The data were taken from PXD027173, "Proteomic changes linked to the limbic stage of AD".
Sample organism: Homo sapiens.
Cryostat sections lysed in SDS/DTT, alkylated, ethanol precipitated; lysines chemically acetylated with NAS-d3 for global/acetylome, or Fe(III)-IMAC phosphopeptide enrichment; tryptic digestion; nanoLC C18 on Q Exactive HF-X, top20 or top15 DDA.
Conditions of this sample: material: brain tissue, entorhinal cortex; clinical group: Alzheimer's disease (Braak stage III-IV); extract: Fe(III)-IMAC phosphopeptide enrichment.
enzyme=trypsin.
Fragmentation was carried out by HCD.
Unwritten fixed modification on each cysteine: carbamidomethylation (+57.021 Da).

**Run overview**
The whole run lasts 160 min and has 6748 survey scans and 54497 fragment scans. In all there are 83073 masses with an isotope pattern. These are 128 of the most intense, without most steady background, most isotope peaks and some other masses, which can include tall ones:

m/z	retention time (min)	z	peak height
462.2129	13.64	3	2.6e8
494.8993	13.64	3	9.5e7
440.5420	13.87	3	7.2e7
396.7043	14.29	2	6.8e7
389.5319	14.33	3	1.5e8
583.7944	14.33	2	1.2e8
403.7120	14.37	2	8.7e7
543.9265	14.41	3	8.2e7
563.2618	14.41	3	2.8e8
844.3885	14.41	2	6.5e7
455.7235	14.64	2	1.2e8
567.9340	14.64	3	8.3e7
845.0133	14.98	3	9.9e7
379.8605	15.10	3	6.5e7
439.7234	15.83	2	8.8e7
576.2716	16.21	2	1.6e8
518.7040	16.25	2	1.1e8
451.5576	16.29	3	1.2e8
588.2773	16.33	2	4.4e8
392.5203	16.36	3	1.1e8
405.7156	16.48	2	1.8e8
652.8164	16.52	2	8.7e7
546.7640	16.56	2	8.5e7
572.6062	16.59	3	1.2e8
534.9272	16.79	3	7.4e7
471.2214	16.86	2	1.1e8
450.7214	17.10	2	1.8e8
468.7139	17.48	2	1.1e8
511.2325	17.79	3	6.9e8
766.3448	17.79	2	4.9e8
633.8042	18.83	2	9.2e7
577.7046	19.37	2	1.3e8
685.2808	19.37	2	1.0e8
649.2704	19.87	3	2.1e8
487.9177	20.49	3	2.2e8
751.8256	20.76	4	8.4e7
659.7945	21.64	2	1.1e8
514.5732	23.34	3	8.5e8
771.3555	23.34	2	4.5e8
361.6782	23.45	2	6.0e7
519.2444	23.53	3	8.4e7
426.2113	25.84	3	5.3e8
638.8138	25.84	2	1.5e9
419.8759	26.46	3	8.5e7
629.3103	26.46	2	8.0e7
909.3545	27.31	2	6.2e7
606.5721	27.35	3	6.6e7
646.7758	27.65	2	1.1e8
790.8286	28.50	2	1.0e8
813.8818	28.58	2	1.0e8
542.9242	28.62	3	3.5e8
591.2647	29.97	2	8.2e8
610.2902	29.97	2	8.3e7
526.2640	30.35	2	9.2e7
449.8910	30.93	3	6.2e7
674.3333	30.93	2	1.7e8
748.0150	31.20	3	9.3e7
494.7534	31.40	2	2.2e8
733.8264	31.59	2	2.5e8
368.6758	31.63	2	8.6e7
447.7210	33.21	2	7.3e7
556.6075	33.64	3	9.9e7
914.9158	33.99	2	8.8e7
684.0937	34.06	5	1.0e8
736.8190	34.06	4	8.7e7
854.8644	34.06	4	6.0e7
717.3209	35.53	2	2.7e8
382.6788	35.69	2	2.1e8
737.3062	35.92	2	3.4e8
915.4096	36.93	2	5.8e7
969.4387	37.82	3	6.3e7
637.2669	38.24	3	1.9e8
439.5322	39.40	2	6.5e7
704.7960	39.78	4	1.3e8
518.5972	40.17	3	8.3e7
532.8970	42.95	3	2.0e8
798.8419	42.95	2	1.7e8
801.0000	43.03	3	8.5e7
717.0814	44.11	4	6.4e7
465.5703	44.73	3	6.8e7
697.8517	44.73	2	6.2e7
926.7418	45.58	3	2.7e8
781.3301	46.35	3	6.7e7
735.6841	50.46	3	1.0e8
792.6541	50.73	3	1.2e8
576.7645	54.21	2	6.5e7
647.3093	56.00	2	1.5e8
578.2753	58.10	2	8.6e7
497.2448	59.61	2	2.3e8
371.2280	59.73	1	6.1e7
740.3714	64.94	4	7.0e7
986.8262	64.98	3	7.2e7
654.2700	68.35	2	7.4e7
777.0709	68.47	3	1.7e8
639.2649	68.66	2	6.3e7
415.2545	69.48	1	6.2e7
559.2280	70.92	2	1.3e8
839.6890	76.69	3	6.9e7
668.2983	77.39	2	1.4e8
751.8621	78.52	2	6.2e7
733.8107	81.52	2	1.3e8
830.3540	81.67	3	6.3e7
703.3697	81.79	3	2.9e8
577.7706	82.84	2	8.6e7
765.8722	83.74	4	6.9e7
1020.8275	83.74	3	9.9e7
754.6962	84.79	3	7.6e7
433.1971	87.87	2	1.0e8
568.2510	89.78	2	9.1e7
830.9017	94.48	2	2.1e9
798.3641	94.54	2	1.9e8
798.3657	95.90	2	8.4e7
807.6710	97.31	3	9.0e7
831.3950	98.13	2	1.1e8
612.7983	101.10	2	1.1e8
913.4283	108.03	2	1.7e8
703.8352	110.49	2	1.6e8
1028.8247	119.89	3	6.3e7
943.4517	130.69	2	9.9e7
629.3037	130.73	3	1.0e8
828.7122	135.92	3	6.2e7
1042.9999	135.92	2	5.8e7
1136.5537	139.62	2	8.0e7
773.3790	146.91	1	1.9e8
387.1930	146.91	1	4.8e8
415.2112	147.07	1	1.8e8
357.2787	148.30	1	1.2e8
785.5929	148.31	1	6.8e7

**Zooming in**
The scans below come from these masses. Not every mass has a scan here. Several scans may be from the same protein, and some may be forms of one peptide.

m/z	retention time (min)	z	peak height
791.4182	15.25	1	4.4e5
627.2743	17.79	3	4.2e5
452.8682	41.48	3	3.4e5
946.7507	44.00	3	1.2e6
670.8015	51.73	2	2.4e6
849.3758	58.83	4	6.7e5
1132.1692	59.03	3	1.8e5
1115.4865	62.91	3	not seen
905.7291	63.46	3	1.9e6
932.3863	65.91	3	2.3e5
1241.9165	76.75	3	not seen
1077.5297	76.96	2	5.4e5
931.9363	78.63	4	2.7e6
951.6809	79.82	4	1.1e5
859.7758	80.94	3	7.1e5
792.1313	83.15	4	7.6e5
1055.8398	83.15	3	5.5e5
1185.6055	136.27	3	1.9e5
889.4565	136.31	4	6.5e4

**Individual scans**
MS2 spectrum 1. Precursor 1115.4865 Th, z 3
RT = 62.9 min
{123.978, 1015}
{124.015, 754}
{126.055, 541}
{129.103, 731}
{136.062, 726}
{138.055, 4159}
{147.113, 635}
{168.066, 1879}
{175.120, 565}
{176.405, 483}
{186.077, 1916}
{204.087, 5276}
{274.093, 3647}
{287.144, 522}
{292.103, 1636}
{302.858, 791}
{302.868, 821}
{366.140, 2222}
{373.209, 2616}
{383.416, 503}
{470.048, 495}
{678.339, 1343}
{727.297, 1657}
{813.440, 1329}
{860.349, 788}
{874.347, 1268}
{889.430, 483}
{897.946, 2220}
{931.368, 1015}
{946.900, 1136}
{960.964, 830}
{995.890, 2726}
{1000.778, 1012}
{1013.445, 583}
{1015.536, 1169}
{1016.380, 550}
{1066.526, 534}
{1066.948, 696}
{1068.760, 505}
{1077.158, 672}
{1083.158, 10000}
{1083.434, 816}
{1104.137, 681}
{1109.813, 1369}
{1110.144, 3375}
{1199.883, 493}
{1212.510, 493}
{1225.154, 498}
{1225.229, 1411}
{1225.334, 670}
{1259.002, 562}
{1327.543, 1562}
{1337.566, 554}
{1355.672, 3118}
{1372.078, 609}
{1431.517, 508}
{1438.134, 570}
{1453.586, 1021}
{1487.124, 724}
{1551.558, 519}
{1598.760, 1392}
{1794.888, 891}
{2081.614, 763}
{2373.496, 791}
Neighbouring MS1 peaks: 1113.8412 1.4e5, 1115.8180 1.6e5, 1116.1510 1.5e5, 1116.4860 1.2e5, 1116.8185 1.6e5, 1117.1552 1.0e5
Shortlist:
  T(+79.97)EDERVTNHEDGSPVNEPNETTPLTEPEK (prob. 75%)
  TEDERVTNHEDGS(+79.97)PVNEPNETTPLTEPEK (prob. 10%)
The fragments leave the site open.
Matched peaks (top candidate): 129.10: y1-H2O+ | 147.11: y1+ | 373.21: y3+ | 678.34: y12++ | 813.44: y7+ | 889.43: y16-NH3++ | 897.95: y16++ | 960.96: y18-H2O++ | 1015.54: y9+ | 1109.81: parent-NH3+++ | 1110.14: parent-NH3+++ M+1 | 1355.67: y12+ | 1598.76: y14+ | 1794.89: y16+

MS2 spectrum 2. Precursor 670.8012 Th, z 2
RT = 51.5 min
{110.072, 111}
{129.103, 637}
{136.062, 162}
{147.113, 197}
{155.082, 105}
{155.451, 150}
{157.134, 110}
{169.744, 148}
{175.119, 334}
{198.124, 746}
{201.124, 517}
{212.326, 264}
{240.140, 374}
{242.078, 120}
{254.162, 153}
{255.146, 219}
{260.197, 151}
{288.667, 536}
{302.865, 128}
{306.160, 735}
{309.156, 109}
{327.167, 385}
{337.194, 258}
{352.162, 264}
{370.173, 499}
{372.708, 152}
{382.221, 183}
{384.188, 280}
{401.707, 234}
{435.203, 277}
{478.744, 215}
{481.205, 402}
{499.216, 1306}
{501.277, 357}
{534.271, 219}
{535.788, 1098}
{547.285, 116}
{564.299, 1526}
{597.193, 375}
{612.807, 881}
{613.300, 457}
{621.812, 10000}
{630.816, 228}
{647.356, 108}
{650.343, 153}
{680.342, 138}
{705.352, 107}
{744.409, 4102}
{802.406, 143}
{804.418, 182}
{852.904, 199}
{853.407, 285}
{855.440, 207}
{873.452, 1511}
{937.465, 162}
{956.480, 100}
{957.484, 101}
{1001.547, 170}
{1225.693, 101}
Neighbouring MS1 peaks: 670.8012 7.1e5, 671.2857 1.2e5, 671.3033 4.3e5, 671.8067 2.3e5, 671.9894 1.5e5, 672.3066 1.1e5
Shortlist:
  DGS(+79.97)KEPIVEMR (prob. 99%)
Matched peaks: 175.12: y1+ | 242.08: b3-H3PO4+ | 306.16: y2+ | 370.17: b4-H3PO4+ | 372.71: y6++ | 435.20: y3+ | 499.22: b5-H3PO4+ | 501.28: y8++ | 534.27: y4+ | 535.79: y9-H3PO4++ | 564.30: y10-H3PO4++ | 597.19: b5+ | 621.81: parent-H3PO4++ | 647.36: y5+ | 744.41: y6+ | 855.44: y7-H2O+ | 873.45: y7+ | 937.47: b9-H3PO4+ | 1001.55: y8+

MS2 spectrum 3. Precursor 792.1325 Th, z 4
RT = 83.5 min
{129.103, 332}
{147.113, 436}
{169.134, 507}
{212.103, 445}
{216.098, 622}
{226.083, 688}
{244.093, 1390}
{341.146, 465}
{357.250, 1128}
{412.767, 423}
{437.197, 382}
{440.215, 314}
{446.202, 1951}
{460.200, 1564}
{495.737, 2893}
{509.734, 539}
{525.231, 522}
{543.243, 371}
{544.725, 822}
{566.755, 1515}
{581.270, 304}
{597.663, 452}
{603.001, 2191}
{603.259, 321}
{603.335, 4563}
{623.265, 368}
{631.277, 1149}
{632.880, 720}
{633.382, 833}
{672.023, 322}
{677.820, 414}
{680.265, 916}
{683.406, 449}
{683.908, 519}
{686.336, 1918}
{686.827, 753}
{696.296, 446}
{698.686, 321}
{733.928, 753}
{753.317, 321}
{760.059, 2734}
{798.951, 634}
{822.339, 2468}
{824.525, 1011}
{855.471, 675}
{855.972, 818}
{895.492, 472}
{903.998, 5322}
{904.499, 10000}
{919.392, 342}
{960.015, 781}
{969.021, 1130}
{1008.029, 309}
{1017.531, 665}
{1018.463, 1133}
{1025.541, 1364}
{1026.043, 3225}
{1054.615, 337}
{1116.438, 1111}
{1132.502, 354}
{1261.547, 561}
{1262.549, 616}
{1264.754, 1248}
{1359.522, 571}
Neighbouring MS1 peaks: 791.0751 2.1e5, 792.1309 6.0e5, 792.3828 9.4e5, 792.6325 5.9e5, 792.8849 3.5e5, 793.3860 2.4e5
Shortlist:
  VTNHEDGS(+79.97)PVNEPNETTPLTEPEKLPLK (prob. 99%)
Matched peaks: 129.10: y1-H2O+ | 147.11: y1+ | 212.10: internal PN | 216.10: internal TN | 226.08: internal NE-H2O | 244.09: internal NE | 341.15: internal NEP | 357.25: y3+ | 412.77: y7++ | 440.22: internal PVNE | 460.20: b9-H3PO4++ | 509.73: b10-H3PO4++ | 543.24: internal PNETT | 566.76: b11-H3PO4++ | 581.27: b5+ | 603.00: y16+++ | 603.34: y16+++ M+1 | 631.28: b12-H3PO4++ | 632.88: y11++ | 633.38: y11++ M+1 | 680.27: b12++ | 683.41: y12++ | 683.91: y12++ M+1 | 696.30: b6+ | 733.93: y13++ | 753.32: b7+ | 822.34: b8-H3PO4+ | 824.53: y7+ | 855.47: y15++ | 855.97: y15++ M+1 | 895.49: y16-NH3++ | 904.00: y16++ | 904.50: y16++ M+1 | 919.39: b9-H3PO4+ | 1018.46: b10-H3PO4+ | 1025.54: y18++ | 1026.04: y18++ M+1 | 1054.62: y9+ | 1116.44: b10+ | 1132.50: b11-H3PO4+ | 1261.55: b12-H3PO4+ | 1262.55: b12-H3PO4+ M+1 | 1264.75: y11+ | 1359.52: b12+

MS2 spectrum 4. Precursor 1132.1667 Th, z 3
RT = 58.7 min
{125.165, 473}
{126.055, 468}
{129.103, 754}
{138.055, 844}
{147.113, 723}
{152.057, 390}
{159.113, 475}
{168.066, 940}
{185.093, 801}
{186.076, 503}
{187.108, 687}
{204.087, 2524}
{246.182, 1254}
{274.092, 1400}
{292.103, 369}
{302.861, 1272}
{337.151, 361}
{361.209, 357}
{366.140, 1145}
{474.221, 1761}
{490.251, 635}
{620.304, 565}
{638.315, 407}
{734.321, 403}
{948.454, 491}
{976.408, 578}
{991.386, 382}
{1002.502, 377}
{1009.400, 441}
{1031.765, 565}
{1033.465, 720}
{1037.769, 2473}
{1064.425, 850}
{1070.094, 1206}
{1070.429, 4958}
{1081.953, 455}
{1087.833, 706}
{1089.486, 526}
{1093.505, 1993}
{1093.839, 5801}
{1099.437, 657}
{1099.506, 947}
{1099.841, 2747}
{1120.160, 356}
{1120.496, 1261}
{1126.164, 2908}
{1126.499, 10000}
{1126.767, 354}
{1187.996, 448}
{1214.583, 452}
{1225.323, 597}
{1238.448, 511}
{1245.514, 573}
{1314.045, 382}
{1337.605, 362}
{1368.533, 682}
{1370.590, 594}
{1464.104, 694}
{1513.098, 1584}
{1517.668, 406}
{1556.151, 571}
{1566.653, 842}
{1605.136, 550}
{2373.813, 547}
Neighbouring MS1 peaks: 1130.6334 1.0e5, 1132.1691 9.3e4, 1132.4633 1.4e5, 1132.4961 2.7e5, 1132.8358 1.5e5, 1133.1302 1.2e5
Shortlist:
  EPQTTVIHNPDGNKES(+79.97)TESSNTTIEDEDVK (prob. 45%)
  EPQTTVIHNPDGNKEST(+79.97)ESSNTTIEDEDVK (prob. 25%)
  EPQTTVIHNPDGNKESTES(+79.97)SNTTIEDEDVK (prob. 5%)
  EPQTTVIHNPDGNKESTESS(+79.97)NTTIEDEDVK (prob. 5%)
The fragments leave the site open.
Matched peaks (top candidate): 129.10: y1-H2O+ | 147.11: y1+ | 246.18: y2+ | 337.15: b3-H2O+ | 361.21: y3+ | 490.25: y4+ | 638.32: b6-H2O+ | 734.32: y6+ | 948.45: y8+ | 1002.50: b9-H2O+ | 1081.95: y19++ | 1099.51: parent-H3PO4+++ | 1099.84: parent-H3PO4+++ M+1 | 1126.16: parent-H2O+++ | 1126.50: parent-NH3+++ | 1188.00: y21++ | 1214.58: b11-H2O+ | 1337.61: y12+ | 1566.65: b28-NH3++

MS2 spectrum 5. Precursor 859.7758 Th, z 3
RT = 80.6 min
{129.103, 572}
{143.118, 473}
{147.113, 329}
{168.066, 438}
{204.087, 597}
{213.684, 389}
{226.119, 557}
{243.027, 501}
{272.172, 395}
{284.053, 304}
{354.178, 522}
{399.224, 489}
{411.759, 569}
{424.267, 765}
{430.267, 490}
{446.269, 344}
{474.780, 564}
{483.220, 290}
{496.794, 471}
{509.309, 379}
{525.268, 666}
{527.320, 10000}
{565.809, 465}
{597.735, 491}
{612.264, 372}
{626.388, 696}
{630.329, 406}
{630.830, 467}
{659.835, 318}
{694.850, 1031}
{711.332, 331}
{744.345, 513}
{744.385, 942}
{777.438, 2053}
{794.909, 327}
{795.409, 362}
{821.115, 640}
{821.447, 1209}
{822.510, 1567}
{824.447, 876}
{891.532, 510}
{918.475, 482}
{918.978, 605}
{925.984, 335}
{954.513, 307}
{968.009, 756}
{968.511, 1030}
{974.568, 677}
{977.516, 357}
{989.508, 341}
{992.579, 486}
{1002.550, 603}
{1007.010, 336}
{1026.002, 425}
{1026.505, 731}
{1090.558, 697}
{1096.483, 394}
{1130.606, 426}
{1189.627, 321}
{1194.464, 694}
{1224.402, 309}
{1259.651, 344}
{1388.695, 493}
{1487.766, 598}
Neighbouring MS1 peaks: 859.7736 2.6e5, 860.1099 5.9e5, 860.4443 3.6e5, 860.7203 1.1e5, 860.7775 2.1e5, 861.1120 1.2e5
Shortlist:
  GLPRPQQPQQEEVTS(+79.97)PVVPPSVK (prob. 99%)
Matched peaks: 129.10: y1-H2O+ | 143.12: a2+ | 147.11: y1+ | 226.12: internal PQ | 354.18: internal PQQ | 411.76: y8++ | 424.27: b4+ | 430.27: y4+ | 446.27: y9-H3PO4++ | 483.22: internal PQQE | 496.79: y10-H3PO4++ | 509.31: y5-H2O+ | 527.32: y5+ | 565.81: b10++ | 612.26: internal PQQEE | 626.39: y6+ | 630.33: b11++ | 630.83: b11++ M+1 | 659.84: y12++ | 694.85: b12++ | 711.33: internal PQQEEV | 744.39: b13++ | 777.44: b7+ | 794.91: b14++ | 795.41: b14++ M+1 | 822.51: y8+ | 891.53: y9-H3PO4+ | 989.51: y9+ | 992.58: y10-H3PO4+ | 1002.55: b9+ | 1026.00: b18++ | 1026.51: b18++ M+1 | 1090.56: y10+ | 1130.61: b10+ | 1189.63: y11+ | 1259.65: b11+ | 1388.70: b12+ | 1487.77: b13+

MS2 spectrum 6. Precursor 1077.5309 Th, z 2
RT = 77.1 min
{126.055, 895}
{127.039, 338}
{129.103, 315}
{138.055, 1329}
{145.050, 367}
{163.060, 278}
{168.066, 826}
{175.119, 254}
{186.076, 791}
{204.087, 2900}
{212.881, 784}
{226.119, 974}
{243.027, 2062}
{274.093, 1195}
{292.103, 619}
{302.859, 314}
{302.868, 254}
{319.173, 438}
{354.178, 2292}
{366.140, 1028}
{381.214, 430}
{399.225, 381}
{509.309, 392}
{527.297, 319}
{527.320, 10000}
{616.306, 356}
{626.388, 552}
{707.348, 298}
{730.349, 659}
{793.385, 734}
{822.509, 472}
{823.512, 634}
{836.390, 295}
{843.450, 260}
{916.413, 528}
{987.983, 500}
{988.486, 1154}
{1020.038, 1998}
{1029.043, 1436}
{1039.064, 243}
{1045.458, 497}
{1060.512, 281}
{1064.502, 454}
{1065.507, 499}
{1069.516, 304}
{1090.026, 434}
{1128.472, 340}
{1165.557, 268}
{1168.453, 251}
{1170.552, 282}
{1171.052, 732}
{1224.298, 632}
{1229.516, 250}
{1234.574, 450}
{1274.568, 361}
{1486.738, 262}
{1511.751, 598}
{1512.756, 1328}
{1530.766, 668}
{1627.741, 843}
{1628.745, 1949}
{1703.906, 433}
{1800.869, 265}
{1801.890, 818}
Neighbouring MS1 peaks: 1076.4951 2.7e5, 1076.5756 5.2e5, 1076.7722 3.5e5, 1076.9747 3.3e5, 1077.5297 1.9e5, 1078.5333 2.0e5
Relative to scan 5, this peptide measures about 423.26 Da lighter. The peaks in common include scan 5's y5+, y6+ and y8+. Shifted by that mass: scan 5's b7+ to 354.18 (b3+ here), b10+ to 707.35 (b6+ here), b11+ to 836.39 (b7+ here), b13+ to 1064.50 (b9+ here).
Shortlist:
  PQQPQQEEVTS(+79.97)PVVPPSVK (prob. 98%)
Matched peaks: 129.10: y1-H2O+ | 226.12: b2+ | 354.18: b3+ | 381.21: internal VPPS | 509.31: y5-H2O+ | 527.32: y5+ | 626.39: y6+ | 707.35: b6+ | 822.51: y8+ | 836.39: b7+ | 1064.50: b9+ | 1065.51: b9+ M+1 | 1165.56: b10+ | 1234.57: b11-H3PO4+ | 1627.74: b14+ | 1800.87: y16+

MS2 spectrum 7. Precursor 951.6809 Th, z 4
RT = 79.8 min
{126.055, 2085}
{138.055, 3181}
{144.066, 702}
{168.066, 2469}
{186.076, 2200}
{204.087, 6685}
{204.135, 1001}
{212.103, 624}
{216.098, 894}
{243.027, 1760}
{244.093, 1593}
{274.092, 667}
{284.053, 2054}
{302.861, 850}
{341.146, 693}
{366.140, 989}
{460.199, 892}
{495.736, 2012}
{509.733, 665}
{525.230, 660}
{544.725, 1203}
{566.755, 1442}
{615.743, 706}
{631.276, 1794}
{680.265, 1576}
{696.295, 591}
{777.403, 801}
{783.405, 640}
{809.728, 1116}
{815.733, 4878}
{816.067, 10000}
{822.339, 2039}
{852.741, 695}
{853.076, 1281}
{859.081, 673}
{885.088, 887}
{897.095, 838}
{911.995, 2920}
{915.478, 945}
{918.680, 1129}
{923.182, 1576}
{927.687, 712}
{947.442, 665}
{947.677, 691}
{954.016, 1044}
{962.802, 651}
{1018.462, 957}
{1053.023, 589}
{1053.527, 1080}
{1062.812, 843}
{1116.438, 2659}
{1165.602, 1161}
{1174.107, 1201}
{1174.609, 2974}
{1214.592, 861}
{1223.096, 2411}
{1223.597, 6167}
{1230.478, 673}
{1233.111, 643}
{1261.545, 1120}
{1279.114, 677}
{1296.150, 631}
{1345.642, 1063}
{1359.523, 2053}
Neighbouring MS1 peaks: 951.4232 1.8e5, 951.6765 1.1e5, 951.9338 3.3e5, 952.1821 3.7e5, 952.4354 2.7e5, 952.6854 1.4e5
Against scan 3, the neutral mass is about 638.19 Da heavier. The peaks in common include that scan's b6+, b10+, b12+ and b12++. Moved by the same mass, divided by the ion's charge: scan 3's y13++ to 1053.02 (y18++ here), y16++ to 1223.10 (y21++ here), y16+++ to 815.73 (y21+++ here).
Shortlist:
  VTNHEDGS(+79.97)PVNEPNETT(+79.97)PLTEPEKLPLKEEDGK (prob. 70%)
  VTNHEDGS(+79.97)PVNEPNET(+79.97)TPLTEPEKLPLKEEDGK (prob. 20%)
The fragments leave the site open.
Matched peaks (top candidate): 204.14: y2+ | 341.15: internal NEP | 460.20: b9-H3PO4++ | 509.73: b10-H3PO4++ | 566.76: b11-H3PO4++ | 615.74: b11++ | 631.28: b12-H3PO4++ | 680.27: b12++ | 696.30: b6+ | 815.73: y21+++ | 816.07: y21+++ M+1 | 822.34: b8-H3PO4+ | 912.00: y16++ | 915.48: y8+ | 1018.46: b10-H3PO4+ | 1053.02: y18++ | 1053.53: y18++ M+1 | 1116.44: b10+ | 1174.11: y21-H3PO4++ | 1174.61: y21-H3PO4++ M+1 | 1214.59: y21-NH3++ | 1223.10: y21++ | 1223.60: y21++ M+1 | 1230.48: b11+ | 1261.55: b12-H3PO4+ | 1279.11: y22-NH3++ | 1359.52: b12+

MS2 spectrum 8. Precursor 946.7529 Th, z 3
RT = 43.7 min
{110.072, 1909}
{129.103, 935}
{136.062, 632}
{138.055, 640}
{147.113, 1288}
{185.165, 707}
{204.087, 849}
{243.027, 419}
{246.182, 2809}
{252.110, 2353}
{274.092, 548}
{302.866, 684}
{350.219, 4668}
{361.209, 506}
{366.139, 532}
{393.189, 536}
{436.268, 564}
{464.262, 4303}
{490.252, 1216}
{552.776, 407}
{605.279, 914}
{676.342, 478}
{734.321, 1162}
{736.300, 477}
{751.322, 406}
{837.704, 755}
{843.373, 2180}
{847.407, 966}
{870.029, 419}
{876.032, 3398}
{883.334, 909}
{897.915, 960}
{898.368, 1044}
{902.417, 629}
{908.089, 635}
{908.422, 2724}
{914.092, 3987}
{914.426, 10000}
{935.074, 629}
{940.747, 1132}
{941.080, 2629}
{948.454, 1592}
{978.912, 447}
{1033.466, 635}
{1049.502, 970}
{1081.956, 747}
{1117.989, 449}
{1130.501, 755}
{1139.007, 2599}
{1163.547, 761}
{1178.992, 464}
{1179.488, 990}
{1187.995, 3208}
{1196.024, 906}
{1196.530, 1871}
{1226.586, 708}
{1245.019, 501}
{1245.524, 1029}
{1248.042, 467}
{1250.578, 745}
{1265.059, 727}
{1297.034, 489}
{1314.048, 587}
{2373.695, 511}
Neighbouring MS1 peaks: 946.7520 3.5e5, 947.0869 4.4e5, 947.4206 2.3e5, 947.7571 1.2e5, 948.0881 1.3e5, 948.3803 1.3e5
Shortlist:
  VIHNPDGNKES(+79.97)TESSNTTIEDEDVK (prob. 50%)
  VIHNPDGNKEST(+79.97)ESSNTTIEDEDVK (prob. 30%)
  VIHNPDGNKESTES(+79.97)SNTTIEDEDVK (prob. 15%)
The fragments leave the site open.
Matched peaks (top candidate): 110.07: imm H | 129.10: y1-H2O+ | 147.11: y1+ | 185.17: a2+ | 246.18: y2+ | 252.11: internal HN | 350.22: b3+ | 361.21: y3+ | 436.27: a4+ | 464.26: b4+ | 490.25: y4+ | 552.78: b10++ | 605.28: y5+ | 676.34: b6+ | 734.32: y6+ | 751.32: b13++ | 847.41: b8+ | 876.03: y23+++ | 914.09: parent-H3PO4+++ | 914.43: parent-H3PO4+++ M+1 | 940.75: parent-H2O+++ | 941.08: parent-NH3+++ | 948.45: y8+ | 1049.50: y9+ | 1081.96: y19++ | 1139.01: y21-H3PO4++ | 1163.55: y10+ | 1178.99: y21-H2O++ | 1179.49: y21-NH3++ | 1188.00: y21++ | 1196.02: y22-H3PO4++ | 1196.53: y22-H3PO4++ M+1 | 1245.02: y22++ | 1245.52: y22++ M+1 | 1248.04: b23-H3PO4++ | 1250.58: y11+ | 1297.03: b23++

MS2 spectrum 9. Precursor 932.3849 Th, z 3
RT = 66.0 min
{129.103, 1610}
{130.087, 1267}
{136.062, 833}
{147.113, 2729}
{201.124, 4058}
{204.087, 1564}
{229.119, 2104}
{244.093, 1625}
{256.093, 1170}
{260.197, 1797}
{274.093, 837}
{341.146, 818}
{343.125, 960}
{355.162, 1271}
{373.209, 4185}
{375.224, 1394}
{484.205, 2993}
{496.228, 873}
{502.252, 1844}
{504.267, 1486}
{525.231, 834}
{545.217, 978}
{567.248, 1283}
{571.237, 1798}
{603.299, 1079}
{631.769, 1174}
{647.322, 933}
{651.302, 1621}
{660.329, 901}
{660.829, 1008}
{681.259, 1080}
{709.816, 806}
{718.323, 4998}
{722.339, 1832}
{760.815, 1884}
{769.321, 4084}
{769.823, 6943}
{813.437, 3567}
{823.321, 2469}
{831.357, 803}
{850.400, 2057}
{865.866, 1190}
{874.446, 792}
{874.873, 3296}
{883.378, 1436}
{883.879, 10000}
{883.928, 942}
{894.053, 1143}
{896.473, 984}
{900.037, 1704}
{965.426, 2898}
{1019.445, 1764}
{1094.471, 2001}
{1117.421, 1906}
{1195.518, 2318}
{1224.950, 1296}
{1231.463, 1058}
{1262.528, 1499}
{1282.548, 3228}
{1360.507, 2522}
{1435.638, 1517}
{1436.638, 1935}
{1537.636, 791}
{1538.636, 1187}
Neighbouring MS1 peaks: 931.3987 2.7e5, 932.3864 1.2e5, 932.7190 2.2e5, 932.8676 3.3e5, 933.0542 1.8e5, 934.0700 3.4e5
Shortlist:
  VTN(+0.98)HEDGS(+79.97)PVNEPNET(+79.97)TPLTEPEK (prob. 90%)
Matched peaks: 129.10: y1-H2O+ | 130.09: y1-NH3+ | 147.11: y1+ | 201.12: b2+ | 341.15: internal NEP | 373.21: y3+ | 502.25: y4+ | 567.25: b11-H3PO4++ | 603.30: y5+ | 631.77: b12-H3PO4++ | 709.82: y12-NH3++ | 718.32: y12++ | 813.44: y7+ | 823.32: b8-H3PO4+ | 831.36: y14-NH3++ | 896.47: y8-H2O+ | 1019.45: b10-H3PO4+ | 1117.42: b10+ | 1231.46: b11+ | 1262.53: b12-H3PO4+ | 1360.51: b12+ | 1435.64: y12+ | 1436.64: y12+ M+1

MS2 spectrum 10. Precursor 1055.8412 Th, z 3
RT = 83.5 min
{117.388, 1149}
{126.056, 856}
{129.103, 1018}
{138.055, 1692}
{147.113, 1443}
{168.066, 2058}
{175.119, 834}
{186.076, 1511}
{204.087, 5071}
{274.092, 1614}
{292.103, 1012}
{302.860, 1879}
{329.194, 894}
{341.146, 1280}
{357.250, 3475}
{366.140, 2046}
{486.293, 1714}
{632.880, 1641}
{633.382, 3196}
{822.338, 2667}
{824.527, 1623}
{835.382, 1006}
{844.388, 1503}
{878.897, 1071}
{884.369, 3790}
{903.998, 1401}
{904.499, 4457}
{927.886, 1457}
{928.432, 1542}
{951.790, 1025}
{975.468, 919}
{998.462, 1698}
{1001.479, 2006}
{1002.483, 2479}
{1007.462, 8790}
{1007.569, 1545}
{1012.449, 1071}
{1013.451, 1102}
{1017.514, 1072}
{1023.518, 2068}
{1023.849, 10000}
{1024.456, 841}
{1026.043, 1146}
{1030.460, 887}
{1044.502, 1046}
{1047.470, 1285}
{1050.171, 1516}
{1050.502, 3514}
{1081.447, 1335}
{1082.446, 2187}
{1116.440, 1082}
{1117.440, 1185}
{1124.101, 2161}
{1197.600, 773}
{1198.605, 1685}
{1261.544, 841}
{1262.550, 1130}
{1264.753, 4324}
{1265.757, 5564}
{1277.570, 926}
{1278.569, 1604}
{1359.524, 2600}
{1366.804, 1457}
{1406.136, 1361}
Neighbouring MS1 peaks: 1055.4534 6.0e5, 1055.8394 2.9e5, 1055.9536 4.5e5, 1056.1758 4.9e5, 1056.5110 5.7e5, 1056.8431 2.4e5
The same neutral mass as scan 3, at another charge and at about the same time. Shared peaks include scan 3's b10+, b12+, y1+, y3+, y7+, y11+, y11++ and y16++.
Shortlist:
  VTNHEDGS(+79.97)PVNEPNETTPLTEPEKLPLK (prob. 75%)
  VT(+79.97)NHEDGSPVNEPNETTPLTEPEKLPLK (prob. 10%)
The fragments leave the site open.
Matched peaks (top candidate): 129.10: y1-H2O+ | 147.11: y1+ | 341.15: internal NEP | 357.25: y3+ | 632.88: y11++ | 822.34: b8-H3PO4+ | 824.53: y7+ | 904.00: y16++ | 1007.46: b19-H3PO4++ | 1050.17: parent-NH3+++ | 1050.50: parent-NH3+++ M+1 | 1116.44: b10+ | 1117.44: b10+ M+1 | 1261.54: b12-H3PO4+ | 1262.55: b12-H3PO4+ M+1 | 1264.75: y11+ | 1265.76: y11+ M+1 | 1359.52: b12+

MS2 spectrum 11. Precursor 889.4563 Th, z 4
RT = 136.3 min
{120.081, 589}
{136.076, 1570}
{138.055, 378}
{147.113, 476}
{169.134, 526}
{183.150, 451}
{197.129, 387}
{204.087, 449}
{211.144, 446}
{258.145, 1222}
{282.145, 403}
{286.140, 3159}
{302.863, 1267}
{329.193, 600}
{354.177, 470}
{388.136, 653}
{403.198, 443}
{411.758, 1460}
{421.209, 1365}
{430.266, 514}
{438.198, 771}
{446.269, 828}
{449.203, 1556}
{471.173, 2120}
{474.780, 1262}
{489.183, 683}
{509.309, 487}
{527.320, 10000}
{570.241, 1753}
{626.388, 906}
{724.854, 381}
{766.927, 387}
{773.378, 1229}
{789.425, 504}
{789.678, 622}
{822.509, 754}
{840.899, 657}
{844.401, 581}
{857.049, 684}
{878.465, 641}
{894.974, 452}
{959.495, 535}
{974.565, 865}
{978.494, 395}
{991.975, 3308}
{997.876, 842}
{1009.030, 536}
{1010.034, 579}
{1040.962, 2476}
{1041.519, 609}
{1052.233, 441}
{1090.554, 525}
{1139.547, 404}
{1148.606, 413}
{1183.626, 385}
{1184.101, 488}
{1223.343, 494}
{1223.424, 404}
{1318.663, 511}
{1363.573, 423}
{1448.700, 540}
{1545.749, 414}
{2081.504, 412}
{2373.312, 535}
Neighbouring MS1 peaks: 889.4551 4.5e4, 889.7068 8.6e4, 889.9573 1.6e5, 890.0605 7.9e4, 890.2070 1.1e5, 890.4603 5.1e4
Compared with scan 5, the neutral mass is about 977.49 Da heavier. Shared peaks include scan 5's y1+, y4+, y5+, y6+, y8+, y8++ and y10+.
Shortlist:
  N(+0.98)GIYPLTAFGLPRPQQPQQEEVTS(+79.97)PVVPPSVK (prob. 90%)
Matched peaks: 120.08: imm F | 136.08: imm Y | 147.11: y1+ | 169.13: internal PV-CO | 183.15: internal PL-CO | 197.13: internal PV | 211.14: internal PL | 258.15: a3+ | 282.15: internal PPS | 286.14: b3+ | 354.18: internal PQQ | 411.76: y8++ | 421.21: a4+ | 430.27: y4+ | 446.27: y9-H3PO4++ | 449.20: b4+ | 509.31: y5-H2O+ | 527.32: y5+ | 626.39: y6+ | 822.51: y8+ | 978.49: b9+ | 1090.55: y10+ | 1148.61: b11+ | 1318.66: y12+

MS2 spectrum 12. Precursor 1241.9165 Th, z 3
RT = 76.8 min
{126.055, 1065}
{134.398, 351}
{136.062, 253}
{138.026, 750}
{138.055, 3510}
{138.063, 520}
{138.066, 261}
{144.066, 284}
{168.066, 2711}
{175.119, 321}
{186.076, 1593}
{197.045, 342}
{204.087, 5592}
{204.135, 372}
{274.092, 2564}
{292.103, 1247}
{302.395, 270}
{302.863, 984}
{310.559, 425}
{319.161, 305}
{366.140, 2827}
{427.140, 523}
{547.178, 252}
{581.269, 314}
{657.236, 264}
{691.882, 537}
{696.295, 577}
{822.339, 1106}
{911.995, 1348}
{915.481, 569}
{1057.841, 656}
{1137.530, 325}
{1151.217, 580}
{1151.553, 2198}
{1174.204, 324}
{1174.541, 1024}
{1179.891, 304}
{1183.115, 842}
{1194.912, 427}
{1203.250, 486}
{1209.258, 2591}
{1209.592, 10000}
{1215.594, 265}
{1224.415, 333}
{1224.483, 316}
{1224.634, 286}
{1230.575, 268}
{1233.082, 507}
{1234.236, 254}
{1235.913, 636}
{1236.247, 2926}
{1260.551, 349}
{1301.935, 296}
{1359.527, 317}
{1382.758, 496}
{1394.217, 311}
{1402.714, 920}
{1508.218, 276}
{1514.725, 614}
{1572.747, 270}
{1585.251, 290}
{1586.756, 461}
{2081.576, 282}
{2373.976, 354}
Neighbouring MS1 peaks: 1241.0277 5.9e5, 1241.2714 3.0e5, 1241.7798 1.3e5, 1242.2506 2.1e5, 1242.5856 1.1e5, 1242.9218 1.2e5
Relative to scan 3, the neutral mass is about 558.23 Da heavier. Shared peaks include that scan's b5+, b6+ and b12+. Shifted by that mass, divided by the ion's charge: that scan's y3+ to 915.48 (y8+ here), y7+ to 1382.76 (y12+ here), y7++ to 691.88 (y12++ here), y11++ to 912.00 (y16++ here), y16++ to 1183.12 (y21++ here).
Shortlist:
  VTNHEDGS(+79.97)PVNEPNETTPLTEPEKLPLKEEDGK (prob. 90%)
Matched peaks: 204.14: y2+ | 319.16: y3+ | 581.27: b5+ | 691.88: y12++ | 696.30: b6+ | 822.34: b8-H3PO4+ | 912.00: y16++ | 915.48: y8+ | 1183.12: y21++ | 1209.26: parent-H3PO4+++ | 1209.59: parent-H3PO4+++ M+1 | 1235.91: parent-H2O+++ | 1236.25: parent-NH3+++ | 1359.53: b12+ | 1382.76: y12+ | 1402.71: y25++ | 1514.73: y27++

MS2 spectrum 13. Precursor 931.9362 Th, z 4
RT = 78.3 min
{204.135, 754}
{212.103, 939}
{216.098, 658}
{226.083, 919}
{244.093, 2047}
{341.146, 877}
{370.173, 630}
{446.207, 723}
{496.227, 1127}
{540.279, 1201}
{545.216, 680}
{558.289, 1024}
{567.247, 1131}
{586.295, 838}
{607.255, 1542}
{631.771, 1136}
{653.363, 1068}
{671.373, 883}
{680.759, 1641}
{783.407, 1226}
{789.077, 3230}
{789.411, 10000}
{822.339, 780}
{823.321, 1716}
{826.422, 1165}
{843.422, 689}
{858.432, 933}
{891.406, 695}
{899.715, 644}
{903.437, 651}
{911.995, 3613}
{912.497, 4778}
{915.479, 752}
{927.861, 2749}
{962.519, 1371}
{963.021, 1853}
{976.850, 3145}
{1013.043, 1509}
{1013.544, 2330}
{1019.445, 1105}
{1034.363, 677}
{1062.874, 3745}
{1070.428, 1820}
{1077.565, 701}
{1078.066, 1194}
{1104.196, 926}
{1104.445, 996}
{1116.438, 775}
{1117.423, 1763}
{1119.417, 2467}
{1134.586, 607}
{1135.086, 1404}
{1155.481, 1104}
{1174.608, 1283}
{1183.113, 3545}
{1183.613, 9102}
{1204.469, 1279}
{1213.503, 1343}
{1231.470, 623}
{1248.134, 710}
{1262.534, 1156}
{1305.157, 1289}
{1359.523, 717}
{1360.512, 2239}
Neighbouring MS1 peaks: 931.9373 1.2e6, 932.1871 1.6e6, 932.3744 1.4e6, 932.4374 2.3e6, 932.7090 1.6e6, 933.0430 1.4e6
Relative to scan 12, this peptide measures about 0.99 Da heavier. Recurring here: that scan's y2+, y8+, y16++ and y21++. Shifted by that mass: scan 12's b12+ to 1360.51.
Shortlist:
  VT(+79.97)N(+0.98)HEDGSPVNEPNETTPLTEPEKLPLKEEDGK (prob. 70%)
  VT(+79.97)NHEDGSPVN(+0.98)EPNETTPLTEPEKLPLKEEDGK (prob. 15%)
Matched peaks (top candidate): 204.14: y2+ | 341.15: internal NEP | 567.25: b11-H3PO4++ | 631.77: b12-H3PO4++ | 680.76: b12++ | 789.08: y21+++ | 823.32: b8-H3PO4+ | 912.00: y16++ | 912.50: y16++ M+1 | 915.48: y8+ | 962.52: y17++ | 963.02: y17++ M+1 | 1013.04: y18++ | 1013.54: y18++ M+1 | 1019.45: b10-H3PO4+ | 1077.57: y19++ | 1078.07: y19++ M+1 | 1117.42: b10+ | 1134.59: y20++ | 1135.09: y20++ M+1 | 1174.61: y21-NH3++ | 1183.11: y21++ | 1183.61: y21++ M+1 | 1231.47: b11+ | 1262.53: b12-H3PO4+ | 1360.51: b12+

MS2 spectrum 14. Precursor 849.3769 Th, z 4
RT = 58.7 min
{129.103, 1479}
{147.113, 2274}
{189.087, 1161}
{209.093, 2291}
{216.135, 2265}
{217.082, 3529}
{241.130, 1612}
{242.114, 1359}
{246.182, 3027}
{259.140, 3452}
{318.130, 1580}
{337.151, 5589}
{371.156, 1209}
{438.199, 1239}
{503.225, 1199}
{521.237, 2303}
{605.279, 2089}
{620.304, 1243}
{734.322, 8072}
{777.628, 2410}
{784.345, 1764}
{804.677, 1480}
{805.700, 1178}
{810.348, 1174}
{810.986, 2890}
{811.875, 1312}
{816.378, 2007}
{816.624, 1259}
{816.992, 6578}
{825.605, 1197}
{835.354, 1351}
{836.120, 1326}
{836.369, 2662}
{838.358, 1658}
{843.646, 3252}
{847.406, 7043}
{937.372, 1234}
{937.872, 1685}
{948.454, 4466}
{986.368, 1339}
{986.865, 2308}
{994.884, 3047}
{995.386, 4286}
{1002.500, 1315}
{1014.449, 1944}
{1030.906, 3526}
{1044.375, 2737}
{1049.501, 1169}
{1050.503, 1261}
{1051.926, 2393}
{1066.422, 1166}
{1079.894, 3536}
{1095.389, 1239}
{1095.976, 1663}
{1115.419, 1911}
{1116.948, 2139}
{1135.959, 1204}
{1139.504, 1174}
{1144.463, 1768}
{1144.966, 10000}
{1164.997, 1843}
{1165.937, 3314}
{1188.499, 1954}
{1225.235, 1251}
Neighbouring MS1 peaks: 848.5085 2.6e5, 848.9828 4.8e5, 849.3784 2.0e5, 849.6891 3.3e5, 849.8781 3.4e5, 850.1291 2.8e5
Shortlist:
  EPQTTVIHNPDGNKES(+79.97)TESSNTTIEDEDVK (prob. 25%)
  EPQTTVIHNPDGNKESTES(+79.97)SNTTIEDEDVK (prob. 20%)
  EPQTTVIHNPDGNKESTESS(+79.97)NTTIEDEDVK (prob. 15%)
  EPQTT(+79.97)VIHNPDGNKESTESSNTTIEDEDVK (prob. 15%)
The fragments leave the site open.
Matched peaks (top candidate): 129.10: y1-H2O+ | 147.11: y1+ | 209.09: b2-H2O+ | 246.18: y2+ | 318.13: internal TES | 337.15: b3-H2O+ | 438.20: b4-H2O+ | 605.28: y5+ | 734.32: y6+ | 847.41: y7+ | 948.45: y8+ | 1002.50: b9-H2O+ | 1049.50: y9+ | 1050.50: y9+ M+1 | 1165.00: b21-NH3++

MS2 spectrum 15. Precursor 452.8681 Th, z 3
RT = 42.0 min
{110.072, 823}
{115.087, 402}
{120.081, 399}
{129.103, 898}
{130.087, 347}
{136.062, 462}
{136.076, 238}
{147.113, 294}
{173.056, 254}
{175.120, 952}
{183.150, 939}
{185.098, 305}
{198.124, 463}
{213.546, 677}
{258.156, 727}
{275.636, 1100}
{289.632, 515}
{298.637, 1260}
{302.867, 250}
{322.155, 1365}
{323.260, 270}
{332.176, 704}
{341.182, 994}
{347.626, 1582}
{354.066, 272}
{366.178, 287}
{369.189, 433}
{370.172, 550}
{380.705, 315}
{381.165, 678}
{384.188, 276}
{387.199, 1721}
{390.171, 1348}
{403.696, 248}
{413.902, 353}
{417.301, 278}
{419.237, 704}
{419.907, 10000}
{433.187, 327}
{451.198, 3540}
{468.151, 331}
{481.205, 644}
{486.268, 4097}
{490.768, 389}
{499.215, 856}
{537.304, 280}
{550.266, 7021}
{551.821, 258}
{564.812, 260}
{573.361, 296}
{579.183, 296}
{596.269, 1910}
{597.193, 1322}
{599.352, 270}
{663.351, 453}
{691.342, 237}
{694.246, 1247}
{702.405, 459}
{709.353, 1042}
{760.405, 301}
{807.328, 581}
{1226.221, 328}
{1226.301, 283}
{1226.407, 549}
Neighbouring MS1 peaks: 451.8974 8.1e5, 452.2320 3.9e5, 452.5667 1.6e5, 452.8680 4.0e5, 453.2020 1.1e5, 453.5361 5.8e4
Relative to scan 2, this peptide measures about 15.99 Da heavier. Shared peaks include scan 2's b5+ and y1+. Moved by the same mass: that scan's y2+ to 322.16, y3+ to 451.20, y4+ to 550.27, y5+ to 663.35, y6+ to 760.41.
Shortlist:
  DGS(+79.97)KEPIVEM(+15.99)R (prob. 99%)
Matched peaks: 173.06: b2+ | 175.12: y1+ | 258.16: y2-CH4SO+ | 275.64: y4++ | 298.64: b6-H3PO4++ | 322.16: y2+ | 332.18: y5++ | 347.63: b6++ | 370.17: b4-H3PO4+ | 380.71: y6++ | 387.20: y3-CH4SO+ | 433.19: y3-H2O+ | 451.20: y3+ | 468.15: b4+ | 486.27: y4-CH4SO+ | 499.22: b5-H3PO4+ | 550.27: y4+ | 579.18: b5-H2O+ | 596.27: b6-H3PO4+ | 597.19: b5+ | 599.35: y5-CH4SO+ | 663.35: y5+ | 694.25: b6+ | 709.35: b7-H3PO4+ | 760.41: y6+ | 807.33: b7+

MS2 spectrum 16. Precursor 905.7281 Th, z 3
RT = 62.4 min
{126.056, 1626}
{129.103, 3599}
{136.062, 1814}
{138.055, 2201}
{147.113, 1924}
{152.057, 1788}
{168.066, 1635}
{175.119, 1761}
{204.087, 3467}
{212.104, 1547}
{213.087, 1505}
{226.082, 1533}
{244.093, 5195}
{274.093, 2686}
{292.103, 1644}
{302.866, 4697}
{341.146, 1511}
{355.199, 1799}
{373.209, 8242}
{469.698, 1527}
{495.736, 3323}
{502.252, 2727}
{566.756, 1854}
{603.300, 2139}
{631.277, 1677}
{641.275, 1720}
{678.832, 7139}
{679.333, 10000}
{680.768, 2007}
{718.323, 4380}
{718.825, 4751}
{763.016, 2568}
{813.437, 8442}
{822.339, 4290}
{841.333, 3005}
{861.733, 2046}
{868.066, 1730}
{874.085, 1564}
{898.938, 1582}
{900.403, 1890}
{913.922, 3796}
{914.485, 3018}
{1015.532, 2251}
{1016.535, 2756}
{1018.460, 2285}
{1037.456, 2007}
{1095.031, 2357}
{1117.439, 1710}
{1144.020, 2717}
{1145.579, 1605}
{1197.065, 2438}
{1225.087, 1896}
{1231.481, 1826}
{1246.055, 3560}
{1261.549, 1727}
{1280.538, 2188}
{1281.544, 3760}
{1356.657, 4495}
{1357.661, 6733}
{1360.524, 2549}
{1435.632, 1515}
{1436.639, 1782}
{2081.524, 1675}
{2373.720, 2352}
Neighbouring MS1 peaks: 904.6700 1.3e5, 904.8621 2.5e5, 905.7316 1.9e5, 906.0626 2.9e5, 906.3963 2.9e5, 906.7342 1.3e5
Shortlist:
  VTNHEDGS(+79.97)PVNEPNETTPLTEPEK picked at isotope +1 (prob. 45%)
  VTN(+0.98)HEDGSPVNEPNET(+79.97)TPLTEPEK (prob. 35%)
  VT(+79.97)NHEDGSPVNEPNETTPLTEPEK picked at isotope +1 (prob. 5%)
Matched peaks (top candidate): 129.10: y1-H2O+ | 147.11: y1+ | 341.15: internal NEP | 355.20: y3-H2O+ | 373.21: y3+ | 502.25: y4+ | 566.76: b11-H3PO4++ | 603.30: y5+ | 631.28: b12-H3PO4++ | 813.44: y7+ | 822.34: b8-H3PO4+ | 841.33: b15-H2O++ | 914.49: y8+ | 1015.53: y9+ | 1016.54: y9+ M+1 | 1018.46: b10-H3PO4+ | 1261.55: b12-H3PO4+

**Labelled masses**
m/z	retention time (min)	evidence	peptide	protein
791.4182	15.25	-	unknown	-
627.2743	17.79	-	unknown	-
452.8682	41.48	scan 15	DGS(+79.97)KEPIVEM(+15.99)R	NCAM2
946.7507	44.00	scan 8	VIHNPDGNKES(+79.97)TESSNTTIEDEDVK (site uncertain)	CAMK2D (or a close relative)
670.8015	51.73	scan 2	DGS(+79.97)KEPIVEMR	NCAM2
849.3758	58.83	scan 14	EPQTTVIHNPDGNKES(+79.97)TESSNTTIEDEDVK (only a guess)	CAMK2D (or a close relative), if the peptide is right
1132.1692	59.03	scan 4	EPQTTVIHNPDGNKES(+79.97)TESSNTTIEDEDVK (site uncertain)	CAMK2D (or a close relative)
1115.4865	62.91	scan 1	T(+79.97)EDERVTNHEDGSPVNEPNETTPLTEPEK (site uncertain)	NCAM2
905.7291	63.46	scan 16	VTNHEDGS(+79.97)PVNEPNETTPLTEPEK picked at isotope +1 (modification uncertain)	NCAM2
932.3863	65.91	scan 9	VTN(+0.98)HEDGS(+79.97)PVNEPNET(+79.97)TPLTEPEK	NCAM2
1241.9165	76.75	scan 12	VTNHEDGS(+79.97)PVNEPNETTPLTEPEKLPLKEEDGK	NCAM2
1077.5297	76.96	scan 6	PQQPQQEEVTS(+79.97)PVVPPSVK	NRBP1
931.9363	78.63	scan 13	VT(+79.97)N(+0.98)HEDGSPVNEPNETTPLTEPEKLPLKEEDGK (uncertain)	NCAM2
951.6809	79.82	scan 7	VTNHEDGS(+79.97)PVNEPNETT(+79.97)PLTEPEKLPLKEEDGK (site uncertain)	NCAM2
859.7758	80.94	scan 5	GLPRPQQPQQEEVTS(+79.97)PVVPPSVK	NRBP1
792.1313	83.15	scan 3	VTNHEDGS(+79.97)PVNEPNETTPLTEPEKLPLK	NCAM2
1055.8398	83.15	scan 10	VTNHEDGS(+79.97)PVNEPNETTPLTEPEKLPLK (site uncertain)	NCAM2
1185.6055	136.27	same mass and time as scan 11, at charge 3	N(+0.98)GIYPLTAFGLPRPQQPQQEEVTS(+79.97)PVVPPSVK	NRBP1
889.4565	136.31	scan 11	N(+0.98)GIYPLTAFGLPRPQQPQQEEVTS(+79.97)PVVPPSVK	NRBP1

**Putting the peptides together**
- Scans 1, 2, 3, 7, 9, 10, 12, 13, 15 and 16: 5 peptides of Neural cell adhesion molecule 2 (NCAM2, O15394). These scans cover residues 763-811 of its 837 residues.
- Scans 4 and 8: 2 peptides of Isoform Delta 9 of Calcium/calmodulin-dependent protein kinase type II subunit delta (CAMK2D, Q13557-6). These scans cover residues 329-358 of its 513 residues. Each could also come from a close relative. Scan 14 may belong here too.
- Scans 5, 6 and 11: 3 peptides of Nuclear receptor-binding protein (NRBP1, Q9UHY1). These scans cover residues 399-430 of its 535 residues.